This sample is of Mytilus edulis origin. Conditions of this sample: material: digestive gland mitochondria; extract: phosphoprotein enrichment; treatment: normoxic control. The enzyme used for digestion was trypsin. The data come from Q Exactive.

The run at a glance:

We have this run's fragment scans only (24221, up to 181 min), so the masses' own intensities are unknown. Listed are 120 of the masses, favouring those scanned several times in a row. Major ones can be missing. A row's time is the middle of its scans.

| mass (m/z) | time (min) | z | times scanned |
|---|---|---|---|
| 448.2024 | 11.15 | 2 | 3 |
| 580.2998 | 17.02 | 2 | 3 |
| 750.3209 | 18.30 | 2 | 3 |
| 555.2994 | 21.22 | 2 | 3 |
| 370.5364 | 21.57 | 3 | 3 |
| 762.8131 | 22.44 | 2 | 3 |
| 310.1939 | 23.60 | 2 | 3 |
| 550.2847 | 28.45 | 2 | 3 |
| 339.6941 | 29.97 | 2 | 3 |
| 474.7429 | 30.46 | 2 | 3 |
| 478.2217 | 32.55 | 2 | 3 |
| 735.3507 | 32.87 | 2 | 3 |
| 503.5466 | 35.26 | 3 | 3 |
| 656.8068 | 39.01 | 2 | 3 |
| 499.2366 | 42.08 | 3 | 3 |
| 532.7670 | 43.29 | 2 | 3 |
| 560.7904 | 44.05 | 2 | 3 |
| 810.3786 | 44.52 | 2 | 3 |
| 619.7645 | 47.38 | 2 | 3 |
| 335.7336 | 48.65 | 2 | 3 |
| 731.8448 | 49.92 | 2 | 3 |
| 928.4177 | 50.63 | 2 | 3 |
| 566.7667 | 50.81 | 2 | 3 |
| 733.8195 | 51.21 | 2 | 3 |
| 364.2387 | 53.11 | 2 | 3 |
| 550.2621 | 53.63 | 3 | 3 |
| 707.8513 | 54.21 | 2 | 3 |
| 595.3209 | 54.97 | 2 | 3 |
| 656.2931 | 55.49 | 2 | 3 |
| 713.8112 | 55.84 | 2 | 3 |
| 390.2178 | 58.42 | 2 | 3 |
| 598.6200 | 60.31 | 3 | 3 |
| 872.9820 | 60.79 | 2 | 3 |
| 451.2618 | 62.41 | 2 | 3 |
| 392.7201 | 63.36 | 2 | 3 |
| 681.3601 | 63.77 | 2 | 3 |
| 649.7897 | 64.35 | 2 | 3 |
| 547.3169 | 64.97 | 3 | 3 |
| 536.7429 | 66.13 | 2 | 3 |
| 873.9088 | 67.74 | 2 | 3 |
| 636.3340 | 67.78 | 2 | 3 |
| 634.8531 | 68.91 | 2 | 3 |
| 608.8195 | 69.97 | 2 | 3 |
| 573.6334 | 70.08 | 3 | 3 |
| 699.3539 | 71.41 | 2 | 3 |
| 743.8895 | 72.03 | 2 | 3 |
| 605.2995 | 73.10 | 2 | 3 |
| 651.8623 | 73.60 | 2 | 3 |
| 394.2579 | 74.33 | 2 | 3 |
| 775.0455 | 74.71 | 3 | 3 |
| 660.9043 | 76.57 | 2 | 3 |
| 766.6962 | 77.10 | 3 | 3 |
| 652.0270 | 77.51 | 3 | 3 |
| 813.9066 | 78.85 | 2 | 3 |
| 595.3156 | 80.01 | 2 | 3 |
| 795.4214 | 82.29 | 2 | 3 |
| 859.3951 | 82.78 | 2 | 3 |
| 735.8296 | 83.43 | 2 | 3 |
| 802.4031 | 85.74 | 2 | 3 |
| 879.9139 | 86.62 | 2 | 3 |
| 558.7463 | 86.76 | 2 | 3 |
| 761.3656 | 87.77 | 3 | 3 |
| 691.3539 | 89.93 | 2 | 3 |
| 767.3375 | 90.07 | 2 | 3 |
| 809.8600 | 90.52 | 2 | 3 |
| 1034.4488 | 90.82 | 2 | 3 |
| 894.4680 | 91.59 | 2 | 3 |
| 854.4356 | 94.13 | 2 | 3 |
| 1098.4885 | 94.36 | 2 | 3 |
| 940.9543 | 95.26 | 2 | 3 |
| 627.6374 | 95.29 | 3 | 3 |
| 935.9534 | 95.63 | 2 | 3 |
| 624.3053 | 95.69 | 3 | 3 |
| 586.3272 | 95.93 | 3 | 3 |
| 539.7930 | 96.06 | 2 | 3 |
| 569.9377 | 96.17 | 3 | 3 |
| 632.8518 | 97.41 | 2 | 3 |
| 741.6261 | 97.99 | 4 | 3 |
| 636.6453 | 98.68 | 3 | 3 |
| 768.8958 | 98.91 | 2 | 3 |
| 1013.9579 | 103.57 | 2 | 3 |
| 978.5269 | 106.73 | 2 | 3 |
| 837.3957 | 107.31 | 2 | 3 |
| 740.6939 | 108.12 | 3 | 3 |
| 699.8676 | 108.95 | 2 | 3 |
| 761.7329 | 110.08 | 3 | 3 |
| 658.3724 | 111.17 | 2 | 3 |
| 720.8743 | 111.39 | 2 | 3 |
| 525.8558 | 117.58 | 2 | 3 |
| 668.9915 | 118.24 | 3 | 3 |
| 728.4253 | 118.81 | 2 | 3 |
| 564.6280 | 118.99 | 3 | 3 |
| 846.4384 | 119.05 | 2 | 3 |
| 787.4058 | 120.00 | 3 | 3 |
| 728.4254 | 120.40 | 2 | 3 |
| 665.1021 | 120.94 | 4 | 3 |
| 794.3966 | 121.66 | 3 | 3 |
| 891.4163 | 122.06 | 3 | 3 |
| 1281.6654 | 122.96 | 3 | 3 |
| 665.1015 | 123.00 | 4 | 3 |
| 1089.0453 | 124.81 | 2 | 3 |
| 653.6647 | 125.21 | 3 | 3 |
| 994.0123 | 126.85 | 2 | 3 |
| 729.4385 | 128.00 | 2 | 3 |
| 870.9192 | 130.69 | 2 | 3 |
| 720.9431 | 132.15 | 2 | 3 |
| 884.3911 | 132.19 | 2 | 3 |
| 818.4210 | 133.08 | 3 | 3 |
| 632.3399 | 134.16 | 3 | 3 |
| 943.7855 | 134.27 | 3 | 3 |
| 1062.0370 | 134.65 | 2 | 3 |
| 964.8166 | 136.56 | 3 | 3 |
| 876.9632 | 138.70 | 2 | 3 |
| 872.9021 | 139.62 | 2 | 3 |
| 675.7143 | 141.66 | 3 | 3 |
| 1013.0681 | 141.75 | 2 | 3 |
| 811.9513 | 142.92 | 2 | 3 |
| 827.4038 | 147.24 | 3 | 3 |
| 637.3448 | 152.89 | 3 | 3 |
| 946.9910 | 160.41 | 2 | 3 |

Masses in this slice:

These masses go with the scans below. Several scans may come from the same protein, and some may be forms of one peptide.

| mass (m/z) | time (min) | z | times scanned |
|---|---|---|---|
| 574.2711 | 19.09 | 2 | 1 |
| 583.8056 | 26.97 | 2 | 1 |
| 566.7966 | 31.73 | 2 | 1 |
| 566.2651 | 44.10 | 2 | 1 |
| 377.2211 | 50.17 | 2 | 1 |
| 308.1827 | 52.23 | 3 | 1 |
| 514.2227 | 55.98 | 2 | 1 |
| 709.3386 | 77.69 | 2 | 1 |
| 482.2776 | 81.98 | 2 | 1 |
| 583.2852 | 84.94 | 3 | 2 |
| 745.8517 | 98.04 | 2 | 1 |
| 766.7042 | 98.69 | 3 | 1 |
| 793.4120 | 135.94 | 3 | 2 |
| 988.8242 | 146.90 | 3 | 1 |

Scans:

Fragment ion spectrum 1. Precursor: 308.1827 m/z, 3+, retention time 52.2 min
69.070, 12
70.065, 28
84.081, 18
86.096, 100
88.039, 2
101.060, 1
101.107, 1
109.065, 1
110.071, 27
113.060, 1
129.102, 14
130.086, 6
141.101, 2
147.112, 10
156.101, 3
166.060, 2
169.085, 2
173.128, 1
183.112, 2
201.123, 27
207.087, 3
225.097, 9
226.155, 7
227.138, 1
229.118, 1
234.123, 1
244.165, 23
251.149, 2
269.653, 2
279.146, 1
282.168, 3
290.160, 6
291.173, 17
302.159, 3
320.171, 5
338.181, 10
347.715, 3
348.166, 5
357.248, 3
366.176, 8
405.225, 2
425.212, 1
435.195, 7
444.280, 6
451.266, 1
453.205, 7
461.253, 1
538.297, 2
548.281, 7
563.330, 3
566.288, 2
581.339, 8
Rank 1: IDIHSLPK (99%)
From: TFAM (MEDL_12468, A0A8S3QLQ9)
Fragment ions: 147.11 [y1 +K] | 244.17 [y2 +P] | 357.25 [y3 +L] | 444.28 [y4 +S] | 581.34 [y5 +H] | 291.17 [y5^2] | 347.72 [y6^2 +I] | 405.23 [y7^2 +D] | 229.12 [b2 +ID] | 566.29 [b5 +IHS] | 129.10 [y1-18] | 130.09 [y1-17] | 226.16 [y2-18] | 227.14 [y2-17] | 563.33 [y5-18] | 282.17 [y5-18^2] | 461.25 [b4-18] | 548.28 [b5-18] | 201.12 [a2] | 538.30 [a5] | 207.09 [internal HS-18] | 225.10 [internal HS] | 251.15 [internal IH] | 320.17 [internal IHS-18] | 338.18 [internal IHS] | 366.18 [internal DIH] | 451.27 [internal IHSL] | 453.21 [internal DIHS] | 70.07 [imm. P] | 84.08 [imm. K-17] | 86.10 [imm. L/I] | 88.04 [imm. D] | 101.11 [imm. K] | 110.07 [imm. H]

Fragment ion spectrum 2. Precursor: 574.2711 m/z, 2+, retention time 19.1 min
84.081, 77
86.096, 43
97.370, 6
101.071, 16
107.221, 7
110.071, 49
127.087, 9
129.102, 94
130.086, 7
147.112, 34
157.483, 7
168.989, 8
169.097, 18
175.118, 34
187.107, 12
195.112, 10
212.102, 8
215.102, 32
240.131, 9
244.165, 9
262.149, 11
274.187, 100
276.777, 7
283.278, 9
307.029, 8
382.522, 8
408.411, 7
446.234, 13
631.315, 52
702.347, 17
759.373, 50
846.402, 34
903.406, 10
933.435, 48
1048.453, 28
Rank 1: VDSSGAGQGDVR (99%)
From: FLNA (MEDL_39089, A0A8S3T6C0)
Fragment ions: 175.12 [y1 +R] | 274.19 [y2 +V] | 446.23 [y4 +GD] | 631.32 [y6 +GQ] | 702.35 [y7 +A] | 759.37 [y8 +G] | 846.40 [y9 +S] | 933.44 [y10 +S] | 1048.45 [y11 +D] | 215.10 [b2 +VD] | 187.11 [a2] | 101.07 [imm. Q]

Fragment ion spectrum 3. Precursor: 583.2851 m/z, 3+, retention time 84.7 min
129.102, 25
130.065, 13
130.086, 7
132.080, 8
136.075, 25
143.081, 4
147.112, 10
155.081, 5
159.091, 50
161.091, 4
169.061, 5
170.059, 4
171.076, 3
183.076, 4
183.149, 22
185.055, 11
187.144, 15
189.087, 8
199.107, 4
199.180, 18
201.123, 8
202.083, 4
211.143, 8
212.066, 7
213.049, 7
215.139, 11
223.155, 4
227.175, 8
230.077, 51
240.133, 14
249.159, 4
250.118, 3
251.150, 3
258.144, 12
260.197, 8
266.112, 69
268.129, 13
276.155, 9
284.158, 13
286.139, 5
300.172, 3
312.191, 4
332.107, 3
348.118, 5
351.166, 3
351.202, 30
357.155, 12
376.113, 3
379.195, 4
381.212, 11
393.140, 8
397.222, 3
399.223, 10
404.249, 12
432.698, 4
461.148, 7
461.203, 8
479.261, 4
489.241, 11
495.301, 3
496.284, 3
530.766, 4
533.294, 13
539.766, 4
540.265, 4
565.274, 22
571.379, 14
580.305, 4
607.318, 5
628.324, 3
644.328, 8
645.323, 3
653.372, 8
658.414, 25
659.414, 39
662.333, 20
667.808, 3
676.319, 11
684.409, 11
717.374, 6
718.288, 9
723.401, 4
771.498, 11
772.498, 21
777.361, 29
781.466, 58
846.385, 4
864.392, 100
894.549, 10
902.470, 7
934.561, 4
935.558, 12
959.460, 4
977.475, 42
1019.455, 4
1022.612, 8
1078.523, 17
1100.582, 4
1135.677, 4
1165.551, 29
Rank 1: EGPLWSTLSDEEKEK (99%)
From: TFAM (MEDL_12468, A0A8S3QLQ9)
Fragment ions: 147.11 [y1 +K] | 276.16 [y2 +E] | 404.25 [y3 +K] | 533.29 [y4 +E] | 662.33 [y5 +E] | 777.36 [y6 +D] | 864.39 [y7 +S] | 432.70 [y7^2] | 977.48 [y8 +L] | 489.24 [y8^2] | 1078.52 [y9 +T] | 539.77 [y9^2] | 1165.55 [y10 +S] | 676.32 [y11^2 +W] | 540.27 [y14^3 +GPL] | 129.10 [y1-18] | 130.09 [y1-17] | 258.14 [y2-18] | 644.33 [y5-18] | 846.39 [y7-18] | 959.46 [y8-18] | 667.81 [y11-17^2] | 169.06 [b2-18] | 266.11 [b3-18] | 379.20 [b4-18] | 565.27 [b5-18] | 155.08 [internal GP] | 161.09 [internal ST-28] | 171.08 [internal ST-18] | 183.15 [internal PL-28] | 187.14 [internal TL-28] | 189.09 [internal ST] | 201.12 [internal LS] | 211.14 [internal PL] | 215.14 [internal TL] | 300.17 [internal LW] | 332.11 [internal SDE] | 397.22 [internal PLW] | 461.15 [internal SDEE] | 159.09 [imm. W]

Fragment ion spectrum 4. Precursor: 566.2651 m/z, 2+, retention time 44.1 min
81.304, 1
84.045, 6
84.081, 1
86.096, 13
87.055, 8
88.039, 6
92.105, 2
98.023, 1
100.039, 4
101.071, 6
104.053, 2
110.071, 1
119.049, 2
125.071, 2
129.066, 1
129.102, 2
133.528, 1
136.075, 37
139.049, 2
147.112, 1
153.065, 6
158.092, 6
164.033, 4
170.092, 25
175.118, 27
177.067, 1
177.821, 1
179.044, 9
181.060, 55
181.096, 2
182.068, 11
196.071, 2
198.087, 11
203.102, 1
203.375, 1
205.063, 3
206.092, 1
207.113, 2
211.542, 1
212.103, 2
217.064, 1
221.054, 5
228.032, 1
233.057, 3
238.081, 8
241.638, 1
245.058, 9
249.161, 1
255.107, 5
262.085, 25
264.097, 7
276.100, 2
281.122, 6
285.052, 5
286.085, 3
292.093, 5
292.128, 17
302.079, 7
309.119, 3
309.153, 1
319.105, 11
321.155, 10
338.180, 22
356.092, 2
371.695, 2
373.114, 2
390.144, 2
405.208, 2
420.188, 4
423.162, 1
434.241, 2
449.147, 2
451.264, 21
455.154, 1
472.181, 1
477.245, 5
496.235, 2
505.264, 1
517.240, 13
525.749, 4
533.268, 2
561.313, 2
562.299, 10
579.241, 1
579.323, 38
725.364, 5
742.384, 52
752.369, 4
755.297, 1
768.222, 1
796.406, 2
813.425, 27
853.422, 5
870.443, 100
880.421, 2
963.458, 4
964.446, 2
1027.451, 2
Rank 1: NM[Oxidation]GAYQIYR (99%)
From: TFAM (MEDL_12468, A0A8S3QLQ9)
Fragment ions: 175.12 [y1 +R] | 338.18 [y2 +Y] | 451.26 [y3 +I] | 579.32 [y4 +Q] | 742.38 [y5 +Y] | 371.70 [y5^2] | 813.43 [y6 +A] | 870.44 [y7 +G] | 262.09 [b2 +NM[Oxidation]] | 319.11 [b3 +G] | 390.14 [b4 +A] | 158.09 [y1-17] | 321.16 [y2-17] | 434.24 [y3-17] | 561.31 [y4-18] | 562.30 [y4-17] | 725.36 [y5-17] | 853.42 [y7-17] | 198.09 [b2-64] | 245.06 [b2-17] | 255.11 [b3-64] | 302.08 [b3-17] | 373.11 [b4-17] | 87.06 [a1] | 129.07 [internal GA] | 177.07 [internal M[Oxidation]G-28] | 205.06 [internal M[Oxidation]G] | 276.10 [internal M[Oxidation]GA] | 292.13 [internal YQ] | 420.19 [internal GAYQ] | 84.05 [imm. Q-17] | 86.10 [imm. L/I] | 101.07 [imm. Q] | 104.05 [imm. M] | 136.08 [imm. Y]

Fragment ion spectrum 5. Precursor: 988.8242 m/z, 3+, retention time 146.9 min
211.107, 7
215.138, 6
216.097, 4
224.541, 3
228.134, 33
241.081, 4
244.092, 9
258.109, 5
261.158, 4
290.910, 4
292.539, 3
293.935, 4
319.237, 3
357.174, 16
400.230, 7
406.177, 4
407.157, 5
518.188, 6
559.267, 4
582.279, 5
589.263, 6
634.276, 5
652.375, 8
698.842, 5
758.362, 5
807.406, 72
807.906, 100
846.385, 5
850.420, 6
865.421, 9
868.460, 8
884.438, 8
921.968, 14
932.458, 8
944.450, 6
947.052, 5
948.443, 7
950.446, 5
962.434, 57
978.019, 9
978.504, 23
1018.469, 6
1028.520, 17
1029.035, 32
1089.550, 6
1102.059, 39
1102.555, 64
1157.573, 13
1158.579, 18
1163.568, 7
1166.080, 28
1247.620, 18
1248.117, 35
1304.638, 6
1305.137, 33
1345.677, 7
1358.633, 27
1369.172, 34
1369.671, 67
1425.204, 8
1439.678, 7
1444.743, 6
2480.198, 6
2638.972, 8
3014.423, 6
Rank 1: unassigned

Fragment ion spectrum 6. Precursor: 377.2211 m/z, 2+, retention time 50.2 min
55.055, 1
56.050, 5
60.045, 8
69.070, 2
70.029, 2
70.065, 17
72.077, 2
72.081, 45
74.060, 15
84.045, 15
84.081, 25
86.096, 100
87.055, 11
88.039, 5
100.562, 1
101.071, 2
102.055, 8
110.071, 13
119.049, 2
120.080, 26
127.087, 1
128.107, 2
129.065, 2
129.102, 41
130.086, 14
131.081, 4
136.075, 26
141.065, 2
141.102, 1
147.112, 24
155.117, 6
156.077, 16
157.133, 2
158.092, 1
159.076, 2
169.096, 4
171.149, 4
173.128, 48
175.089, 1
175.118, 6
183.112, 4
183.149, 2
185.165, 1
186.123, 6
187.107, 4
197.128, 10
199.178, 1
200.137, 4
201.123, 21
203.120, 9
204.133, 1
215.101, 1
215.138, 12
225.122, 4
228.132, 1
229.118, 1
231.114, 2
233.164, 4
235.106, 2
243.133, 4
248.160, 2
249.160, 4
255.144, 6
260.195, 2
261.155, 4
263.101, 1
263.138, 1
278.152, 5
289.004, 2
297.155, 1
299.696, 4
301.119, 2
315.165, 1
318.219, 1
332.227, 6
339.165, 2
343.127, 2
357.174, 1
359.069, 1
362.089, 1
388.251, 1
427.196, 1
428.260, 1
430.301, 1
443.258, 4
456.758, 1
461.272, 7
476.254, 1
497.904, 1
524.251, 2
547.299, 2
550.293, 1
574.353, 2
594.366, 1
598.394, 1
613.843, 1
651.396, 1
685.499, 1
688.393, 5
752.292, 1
Rank 1: no confident match

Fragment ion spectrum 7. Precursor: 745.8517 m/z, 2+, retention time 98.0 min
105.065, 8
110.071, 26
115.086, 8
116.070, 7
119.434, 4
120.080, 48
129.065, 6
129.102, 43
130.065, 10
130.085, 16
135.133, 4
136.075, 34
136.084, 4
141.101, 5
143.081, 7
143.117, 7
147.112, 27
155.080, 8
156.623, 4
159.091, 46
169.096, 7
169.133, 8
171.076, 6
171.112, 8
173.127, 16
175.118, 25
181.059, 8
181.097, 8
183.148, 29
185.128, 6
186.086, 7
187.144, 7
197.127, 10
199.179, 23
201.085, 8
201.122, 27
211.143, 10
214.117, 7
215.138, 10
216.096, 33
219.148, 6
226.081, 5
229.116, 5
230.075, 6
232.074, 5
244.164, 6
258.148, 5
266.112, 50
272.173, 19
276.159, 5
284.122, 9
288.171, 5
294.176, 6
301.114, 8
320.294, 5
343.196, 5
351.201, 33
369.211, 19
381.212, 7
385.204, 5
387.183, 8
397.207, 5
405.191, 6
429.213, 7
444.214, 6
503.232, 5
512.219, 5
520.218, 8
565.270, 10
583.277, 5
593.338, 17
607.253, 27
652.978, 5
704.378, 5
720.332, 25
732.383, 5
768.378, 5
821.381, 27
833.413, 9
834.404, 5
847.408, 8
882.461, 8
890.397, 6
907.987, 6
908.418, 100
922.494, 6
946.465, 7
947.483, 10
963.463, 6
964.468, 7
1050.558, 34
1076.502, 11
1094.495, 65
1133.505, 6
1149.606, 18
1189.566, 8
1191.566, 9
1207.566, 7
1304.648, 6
Relative to scan 3, this peptide measures about 257.14 Da lighter. Recurring here: that scan's y1 and y2. Shifted by that mass: scan 3's y5 to 405.19 (y3 here), y6 to 520.22 (y4 here), y7 to 607.25 (y5 here), y8 to 720.33 (y6 here), y9 to 821.38 (y7 here).
Rank 1: EGPLWSTLSDEEK (99%)
From: TFAM (MEDL_12468, A0A8S3QLQ9)
Fragment ions: 147.11 [y1 +K] | 276.16 [y2 +E] | 405.19 [y3 +E] | 520.22 [y4 +D] | 607.25 [y5 +S] | 720.33 [y6 +L] | 821.38 [y7 +T] | 908.42 [y8 +S] | 1094.50 [y9 +W] | 1207.57 [y10 +L] | 1304.65 [y11 +P] | 284.12 [b3 +EGP] | 397.21 [b4 +L] | 583.28 [b5 +W] | 129.10 [y1-18] | 130.09 [y1-17] | 258.15 [y2-18] | 387.18 [y3-18] | 890.40 [y8-18] | 1076.50 [y9-18] | 1189.57 [y10-18] | 266.11 [b3-18] | 565.27 [b5-18] | 369.21 [a4] | 159.09 [imm. W]

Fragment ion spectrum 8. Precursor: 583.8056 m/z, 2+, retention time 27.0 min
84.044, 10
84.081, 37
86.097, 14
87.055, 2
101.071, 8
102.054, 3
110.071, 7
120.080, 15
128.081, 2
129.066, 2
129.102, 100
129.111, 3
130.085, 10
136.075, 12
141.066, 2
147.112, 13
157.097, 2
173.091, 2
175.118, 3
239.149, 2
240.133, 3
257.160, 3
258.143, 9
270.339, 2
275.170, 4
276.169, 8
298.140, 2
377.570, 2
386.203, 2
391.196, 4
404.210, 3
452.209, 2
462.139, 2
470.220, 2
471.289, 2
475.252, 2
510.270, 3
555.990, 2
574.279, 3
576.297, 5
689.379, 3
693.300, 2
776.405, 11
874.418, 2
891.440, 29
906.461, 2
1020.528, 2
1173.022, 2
Rank 1: FKDSLTAEQK (99%)
From: TFAM (MEDL_12468, A0A8S3QLQ9)
Fragment ions: 147.11 [y1 +K] | 275.17 [y2 +Q] | 404.21 [y3 +E] | 475.25 [y4 +A] | 576.30 [y5 +T] | 689.38 [y6 +L] | 776.41 [y7 +S] | 891.44 [y8 +D] | 510.27 [y9^2 +K] | 276.17 [b2 +FK] | 391.20 [b3 +D] | 129.10 [y1-18] | 130.09 [y1-17] | 257.16 [y2-18] | 258.14 [y2-17] | 386.20 [y3-18] | 574.28 [b5-17] | 874.42 [b8-18] | 84.04 [imm. E-18] | 84.08 [imm. K-17] | 86.10 [imm. L/I] | 101.07 [imm. Q] | 102.05 [imm. E] | 120.08 [imm. F]

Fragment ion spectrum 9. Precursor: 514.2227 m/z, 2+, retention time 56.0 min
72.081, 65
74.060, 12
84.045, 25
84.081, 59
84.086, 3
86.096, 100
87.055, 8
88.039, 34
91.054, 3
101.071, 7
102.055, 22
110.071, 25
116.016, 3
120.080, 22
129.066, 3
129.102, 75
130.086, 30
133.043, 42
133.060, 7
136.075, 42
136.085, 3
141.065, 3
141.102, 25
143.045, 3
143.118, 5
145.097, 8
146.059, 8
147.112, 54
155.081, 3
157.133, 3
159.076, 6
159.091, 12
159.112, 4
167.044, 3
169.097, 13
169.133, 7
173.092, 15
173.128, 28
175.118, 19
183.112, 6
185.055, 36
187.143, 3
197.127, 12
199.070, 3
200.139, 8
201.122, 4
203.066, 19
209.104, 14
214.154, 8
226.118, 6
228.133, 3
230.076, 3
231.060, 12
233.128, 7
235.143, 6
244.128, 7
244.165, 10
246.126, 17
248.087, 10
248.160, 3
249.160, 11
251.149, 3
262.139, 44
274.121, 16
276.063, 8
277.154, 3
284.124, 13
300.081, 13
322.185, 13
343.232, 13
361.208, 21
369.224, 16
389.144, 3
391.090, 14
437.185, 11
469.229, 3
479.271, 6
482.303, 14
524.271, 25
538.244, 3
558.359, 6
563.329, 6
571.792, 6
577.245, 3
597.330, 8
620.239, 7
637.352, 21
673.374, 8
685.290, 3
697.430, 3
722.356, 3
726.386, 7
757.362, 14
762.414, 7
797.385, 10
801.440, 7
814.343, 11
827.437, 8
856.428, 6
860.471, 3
Rank 1: DDC[Carbamidomethyl]LYVDK (99%)
From: Cytochrome b-c1 complex subunit 7 (C3S6, B6CMN2)
Fragment ions: 147.11 [y1 +K] | 262.14 [y2 +D] | 361.21 [y3 +V] | 524.27 [y4 +Y] | 637.35 [y5 +L] | 797.39 [y6 +C[Carbamidomethyl]] | 231.06 [b2 +DD] | 391.09 [b3 +C[Carbamidomethyl]] | 129.10 [y1-18] | 130.09 [y1-17] | 244.13 [y2-18] | 88.04 [a1] | 203.07 [a2] | 389.14 [internal DC[Carbamidomethyl]L] | 437.19 [internal C[Carbamidomethyl]LY] | 72.08 [imm. V] | 84.08 [imm. K-17] | 86.10 [imm. L/I] | 133.04 [imm. C(cam)] | 136.08 [imm. Y]
Probably co-isolated: TAVC[Carbamidomethyl]DIPPR [z=2] - 173.09 [b2] | 175.12 [y1] | 369.22 [y3] | 482.30 [y4] | 597.33 [y5] | 757.36 [y6] | 856.43 [y7]

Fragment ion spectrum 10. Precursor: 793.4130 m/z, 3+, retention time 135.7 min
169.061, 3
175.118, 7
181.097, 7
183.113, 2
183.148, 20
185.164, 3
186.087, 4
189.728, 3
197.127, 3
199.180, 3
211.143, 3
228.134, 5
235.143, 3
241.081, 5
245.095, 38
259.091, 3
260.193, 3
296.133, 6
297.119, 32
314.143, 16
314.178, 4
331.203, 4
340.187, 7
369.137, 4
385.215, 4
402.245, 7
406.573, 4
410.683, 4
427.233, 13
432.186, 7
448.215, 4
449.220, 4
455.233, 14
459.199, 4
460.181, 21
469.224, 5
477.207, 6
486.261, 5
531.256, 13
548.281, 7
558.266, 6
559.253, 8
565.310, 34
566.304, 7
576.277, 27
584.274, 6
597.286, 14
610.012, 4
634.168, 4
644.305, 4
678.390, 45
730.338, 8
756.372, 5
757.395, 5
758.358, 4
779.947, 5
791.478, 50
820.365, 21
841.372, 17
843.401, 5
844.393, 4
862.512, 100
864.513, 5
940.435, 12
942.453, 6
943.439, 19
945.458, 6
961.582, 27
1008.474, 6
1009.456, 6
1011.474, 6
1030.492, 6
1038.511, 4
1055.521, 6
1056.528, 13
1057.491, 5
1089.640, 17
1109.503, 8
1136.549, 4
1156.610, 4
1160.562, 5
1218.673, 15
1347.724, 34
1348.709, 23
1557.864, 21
Rank 1: not identified
Some peaks fit a peptide that may have been co-isolated: QGQYVPM[Oxidation]PIEEQVAIIYAGVR [z=3] - 175.12 [y1] | 186.09 [b2] | 314.14 [b3] | 402.25 [y4] | 477.21 [b4] | 565.31 [y5] | 576.28 [b5] | 678.39 [y6] | 791.48 [y7] | 820.37 [b7] | 862.51 [y8] | 961.58 [y9] | 1089.64 [y10] | 1347.72 [y12] | 1557.86 [y14]

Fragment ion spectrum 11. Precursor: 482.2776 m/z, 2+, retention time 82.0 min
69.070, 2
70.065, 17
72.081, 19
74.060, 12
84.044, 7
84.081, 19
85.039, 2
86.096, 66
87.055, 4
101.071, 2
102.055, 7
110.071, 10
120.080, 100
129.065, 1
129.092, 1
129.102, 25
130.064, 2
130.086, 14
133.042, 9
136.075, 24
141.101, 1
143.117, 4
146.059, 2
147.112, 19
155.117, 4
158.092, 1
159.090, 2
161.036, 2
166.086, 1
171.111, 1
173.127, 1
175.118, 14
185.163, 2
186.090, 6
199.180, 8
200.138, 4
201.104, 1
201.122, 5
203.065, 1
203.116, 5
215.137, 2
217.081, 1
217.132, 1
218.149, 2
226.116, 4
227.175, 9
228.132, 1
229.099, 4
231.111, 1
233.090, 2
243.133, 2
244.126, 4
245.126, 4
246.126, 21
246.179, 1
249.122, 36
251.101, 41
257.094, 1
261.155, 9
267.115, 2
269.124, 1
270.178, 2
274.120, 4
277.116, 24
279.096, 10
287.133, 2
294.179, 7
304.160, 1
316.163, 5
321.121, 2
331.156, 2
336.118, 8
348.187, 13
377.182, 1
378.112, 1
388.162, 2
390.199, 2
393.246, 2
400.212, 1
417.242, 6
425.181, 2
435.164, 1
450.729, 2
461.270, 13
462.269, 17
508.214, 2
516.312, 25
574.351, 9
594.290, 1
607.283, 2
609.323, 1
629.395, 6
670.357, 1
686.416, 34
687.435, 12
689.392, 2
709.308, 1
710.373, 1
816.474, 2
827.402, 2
Rank 1: FEILLSNK (99%)
From: IPT/TIG domain-containing protein (MEDL_17794, A0A8S3R8J3)
Fragment ions: 147.11 [y1 +K] | 261.16 [y2 +N] | 348.19 [y3 +S] | 461.27 [y4 +L] | 574.35 [y5 +L] | 687.44 [y6 +I] | 816.47 [y7 +E] | 277.12 [b2 +FE] | 390.20 [b3 +I] | 129.10 [y1-18] | 130.09 [y1-17] | 244.13 [y2-17] | 331.16 [y3-17] | 249.12 [a2] | 173.13 [internal LS-28] | 199.18 [internal IL-28] | 201.12 [internal LS] | 215.14 [internal EI-28] | 227.18 [internal IL] | 243.13 [internal EI] | 84.04 [imm. E-18] | 84.08 [imm. K-17] | 86.10 [imm. L/I] | 87.06 [imm. N] | 102.06 [imm. E] | 120.08 [imm. F]

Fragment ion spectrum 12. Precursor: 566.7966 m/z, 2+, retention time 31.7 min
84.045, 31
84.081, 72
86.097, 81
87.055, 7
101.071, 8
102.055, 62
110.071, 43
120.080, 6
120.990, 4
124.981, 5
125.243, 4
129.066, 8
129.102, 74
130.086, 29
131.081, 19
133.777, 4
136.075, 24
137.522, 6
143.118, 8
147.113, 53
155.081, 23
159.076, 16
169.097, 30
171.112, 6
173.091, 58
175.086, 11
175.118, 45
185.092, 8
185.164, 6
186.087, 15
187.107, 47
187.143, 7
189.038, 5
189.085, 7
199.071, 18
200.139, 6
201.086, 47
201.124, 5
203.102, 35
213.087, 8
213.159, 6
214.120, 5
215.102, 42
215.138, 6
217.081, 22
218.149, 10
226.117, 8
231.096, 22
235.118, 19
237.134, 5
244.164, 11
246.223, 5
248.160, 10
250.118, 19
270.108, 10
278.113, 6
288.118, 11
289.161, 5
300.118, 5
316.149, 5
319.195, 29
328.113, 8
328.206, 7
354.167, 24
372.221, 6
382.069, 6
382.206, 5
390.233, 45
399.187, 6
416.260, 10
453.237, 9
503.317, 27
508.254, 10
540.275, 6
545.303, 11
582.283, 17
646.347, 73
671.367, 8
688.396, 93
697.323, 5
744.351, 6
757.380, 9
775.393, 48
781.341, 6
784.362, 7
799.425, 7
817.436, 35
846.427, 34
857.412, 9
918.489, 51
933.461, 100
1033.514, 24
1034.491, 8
Rank 1: VDTEGQIATAK (99%)
From: Ribose-phosphate pyrophosphokinase 3, chloroplastic,Ribose-phosphate pyrophosphokinase 4,Ribose-phosphate pyrophosphokinase 3, mitochondrial (MEDL_38004, A0A8S3STC7)
Fragment ions: 147.11 [y1 +K] | 218.15 [y2 +A] | 319.20 [y3 +T] | 390.23 [y4 +A] | 503.32 [y5 +I] | 688.40 [y7 +GQ] | 817.44 [y8 +E] | 918.49 [y9 +T] | 1033.51 [y10 +D] | 215.10 [b2 +VD] | 316.15 [b3 +T] | 129.10 [y1-18] | 130.09 [y1-17] | 200.14 [y2-18] | 201.12 [y2-17] | 372.22 [y4-18] | 671.37 [y7-17] | 799.43 [y8-18] | 508.25 [y10-18^2] | 187.11 [a2] | 270.11 [internal TEG-18] | 288.12 [internal TEG] | 84.05 [imm. E-18] | 84.08 [imm. K-17] | 86.10 [imm. L/I] | 101.07 [imm. Q] | 102.06 [imm. E]

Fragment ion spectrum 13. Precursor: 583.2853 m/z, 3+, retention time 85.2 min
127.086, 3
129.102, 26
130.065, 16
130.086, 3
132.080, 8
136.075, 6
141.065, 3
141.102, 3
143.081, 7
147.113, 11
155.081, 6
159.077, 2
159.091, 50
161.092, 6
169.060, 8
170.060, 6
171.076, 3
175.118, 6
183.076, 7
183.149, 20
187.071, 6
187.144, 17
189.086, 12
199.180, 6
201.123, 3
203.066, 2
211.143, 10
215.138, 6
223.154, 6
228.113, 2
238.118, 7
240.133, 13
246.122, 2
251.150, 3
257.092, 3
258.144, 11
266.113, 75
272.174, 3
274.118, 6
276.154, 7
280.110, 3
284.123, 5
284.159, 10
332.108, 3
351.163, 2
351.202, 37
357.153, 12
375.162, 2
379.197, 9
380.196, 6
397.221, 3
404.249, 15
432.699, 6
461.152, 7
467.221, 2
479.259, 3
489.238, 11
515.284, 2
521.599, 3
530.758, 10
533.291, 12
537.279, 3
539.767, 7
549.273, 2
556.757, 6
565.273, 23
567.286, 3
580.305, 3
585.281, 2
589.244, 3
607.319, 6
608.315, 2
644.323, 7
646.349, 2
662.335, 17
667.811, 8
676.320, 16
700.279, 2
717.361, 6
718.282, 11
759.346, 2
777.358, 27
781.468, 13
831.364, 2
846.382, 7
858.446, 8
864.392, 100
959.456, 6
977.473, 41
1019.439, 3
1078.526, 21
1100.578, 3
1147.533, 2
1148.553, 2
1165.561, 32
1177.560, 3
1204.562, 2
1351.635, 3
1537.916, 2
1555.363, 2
The same precursor as scan 3. Recurring here: that scan's y7, y7^2, y8, y8^2, y9, y9^2, y10 and y11^2.
Rank 1: EGPLWSTLSDEEKEK (99%)
From: TFAM (MEDL_12468, A0A8S3QLQ9)
Fragment ions: 147.11 [y1 +K] | 276.15 [y2 +E] | 404.25 [y3 +K] | 533.29 [y4 +E] | 662.34 [y5 +E] | 777.36 [y6 +D] | 864.39 [y7 +S] | 432.70 [y7^2] | 977.47 [y8 +L] | 489.24 [y8^2] | 1078.53 [y9 +T] | 539.77 [y9^2] | 1165.56 [y10 +S] | 1351.64 [y11 +W] | 676.32 [y11^2] | 187.07 [b2 +EG] | 284.12 [b3 +P] | 129.10 [y1-18] | 130.09 [y1-17] | 258.14 [y2-18] | 515.28 [y4-18] | 644.32 [y5-18] | 759.35 [y6-18] | 846.38 [y7-18] | 959.46 [y8-18] | 530.76 [y9-18^2] | 1147.53 [y10-18] | 667.81 [y11-17^2] | 169.06 [b2-18] | 266.11 [b3-18] | 379.20 [b4-18] | 565.27 [b5-18] | 159.08 [a2] | 127.09 [internal GP-28] | 155.08 [internal GP] | 161.09 [internal ST-28] | 171.08 [internal ST-18] | 183.15 [internal PL-28] | 187.14 [internal TL-28] | 189.09 [internal ST] | 201.12 [internal LS] | 203.07 [internal SD] | 211.14 [internal PL] | 215.14 [internal TL] | 246.12 [internal WS-28] | 274.12 [internal WS] | 332.11 [internal SDE] | 357.15 [internal WST-18] | 375.16 [internal WST] | 397.22 [internal PLW] | 461.15 [internal SDEE] | 159.09 [imm. W]

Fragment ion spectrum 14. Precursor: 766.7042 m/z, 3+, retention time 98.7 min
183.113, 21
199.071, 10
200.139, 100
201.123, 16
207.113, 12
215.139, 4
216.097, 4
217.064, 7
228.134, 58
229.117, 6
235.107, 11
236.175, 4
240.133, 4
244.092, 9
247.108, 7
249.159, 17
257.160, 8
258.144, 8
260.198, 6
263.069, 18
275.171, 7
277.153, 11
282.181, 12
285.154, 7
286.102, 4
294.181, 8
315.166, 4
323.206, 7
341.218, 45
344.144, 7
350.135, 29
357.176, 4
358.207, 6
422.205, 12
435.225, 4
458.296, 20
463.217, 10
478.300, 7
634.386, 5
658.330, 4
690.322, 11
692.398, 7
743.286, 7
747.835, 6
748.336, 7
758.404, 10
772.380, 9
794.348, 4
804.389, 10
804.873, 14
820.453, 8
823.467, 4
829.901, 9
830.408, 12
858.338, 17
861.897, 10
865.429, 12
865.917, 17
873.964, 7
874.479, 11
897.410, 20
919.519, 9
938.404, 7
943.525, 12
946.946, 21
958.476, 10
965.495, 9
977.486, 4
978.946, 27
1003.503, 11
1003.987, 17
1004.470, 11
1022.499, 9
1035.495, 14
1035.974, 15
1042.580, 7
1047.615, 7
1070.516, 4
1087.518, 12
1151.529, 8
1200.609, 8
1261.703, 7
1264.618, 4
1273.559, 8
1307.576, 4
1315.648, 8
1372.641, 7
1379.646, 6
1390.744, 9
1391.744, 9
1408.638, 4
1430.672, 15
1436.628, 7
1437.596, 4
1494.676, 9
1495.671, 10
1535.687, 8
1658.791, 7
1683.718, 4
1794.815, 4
Rank 1: none found

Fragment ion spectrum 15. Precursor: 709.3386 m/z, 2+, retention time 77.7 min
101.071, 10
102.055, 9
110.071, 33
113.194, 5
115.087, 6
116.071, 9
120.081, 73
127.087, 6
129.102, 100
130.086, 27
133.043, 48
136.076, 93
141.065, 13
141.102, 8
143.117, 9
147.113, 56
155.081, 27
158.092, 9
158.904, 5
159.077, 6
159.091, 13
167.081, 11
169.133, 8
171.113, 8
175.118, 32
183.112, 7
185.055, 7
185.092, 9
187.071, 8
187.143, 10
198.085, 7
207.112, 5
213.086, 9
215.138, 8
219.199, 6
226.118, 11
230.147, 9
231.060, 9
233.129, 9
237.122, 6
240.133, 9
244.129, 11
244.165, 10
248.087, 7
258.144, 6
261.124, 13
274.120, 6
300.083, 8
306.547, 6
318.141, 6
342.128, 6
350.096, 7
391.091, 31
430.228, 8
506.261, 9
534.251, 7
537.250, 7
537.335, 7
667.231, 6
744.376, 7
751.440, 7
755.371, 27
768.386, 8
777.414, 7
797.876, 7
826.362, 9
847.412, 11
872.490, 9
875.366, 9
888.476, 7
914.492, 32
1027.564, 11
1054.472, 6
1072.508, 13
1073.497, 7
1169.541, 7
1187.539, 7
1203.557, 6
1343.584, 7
Compared with scan 9, the neutral mass is about 390.23 Da heavier. Shared peaks include that scan's b2, b3 and y1. Moved by the same mass: that scan's y3 to 751.44 (y6 here), y4 to 914.49 (y7 here), y5 to 1027.56 (y8 here).
Rank 1: DDC[Carbamidomethyl]LYVDKYVK (99%)
From: Cytochrome b-c1 complex subunit 7 (C3S6, B6CMN2)
Fragment ions: 147.11 [y1 +K] | 537.34 [y4 +KYV] | 751.44 [y6 +VD] | 914.49 [y7 +Y] | 1027.56 [y8 +L] | 231.06 [b2 +DD] | 391.09 [b3 +C[Carbamidomethyl]] | 667.23 [b5 +LY] | 129.10 [y1-18] | 130.09 [y1-17] | 506.26 [internal YVDK] | 133.04 [imm. C(cam)] | 136.08 [imm. Y]

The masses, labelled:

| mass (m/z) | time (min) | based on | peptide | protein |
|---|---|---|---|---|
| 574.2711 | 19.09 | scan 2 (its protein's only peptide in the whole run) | VDSSGAGQGDVR | FLNA (A0A8S3T6C0) (rests on one peptide) |
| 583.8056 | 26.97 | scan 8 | FKDSLTAEQK | TFAM (A0A8S3QLQ9) |
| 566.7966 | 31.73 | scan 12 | VDTEGQIATAK | Ribose-phosphate pyrophosphokinase 3, chloroplastic,Ribose-phosphate pyrophosphokinase 4,Ribose-phosphate pyrophosphokinase 3, mitochondrial (A0A8S3STC7) |
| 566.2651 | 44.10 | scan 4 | NM[Oxidation]GAYQIYR | TFAM (A0A8S3QLQ9) |
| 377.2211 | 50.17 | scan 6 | unknown | - |
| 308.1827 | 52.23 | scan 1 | IDIHSLPK | TFAM (A0A8S3QLQ9) |
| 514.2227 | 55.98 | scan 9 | DDC[Carbamidomethyl]LYVDK | C3S6 |
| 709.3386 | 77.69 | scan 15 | DDC[Carbamidomethyl]LYVDKYVK | C3S6 |
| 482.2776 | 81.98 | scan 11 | FEILLSNK | IPT/TIG domain-containing protein (A0A8S3R8J3) |
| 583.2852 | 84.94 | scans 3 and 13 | EGPLWSTLSDEEKEK | TFAM (A0A8S3QLQ9) |
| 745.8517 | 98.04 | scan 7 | EGPLWSTLSDEEK | TFAM (A0A8S3QLQ9) |
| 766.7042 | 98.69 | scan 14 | unknown | - |
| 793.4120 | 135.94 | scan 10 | unknown | - |
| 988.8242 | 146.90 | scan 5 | unknown | - |

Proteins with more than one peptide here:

- Scans 1, 3, 4, 7, 8 and 13: 5 peptides of TFAM (MEDL_12468, A0A8S3QLQ9). These scans cover residues 45-52, 125-134, 197-205 and 210-224 of its 273 residues.
- Scans 9 and 15: 2 peptides of Cytochrome b-c1 complex subunit 7 (C3S6, B6CMN2). These scans cover residues 29-39 of its 130 residues.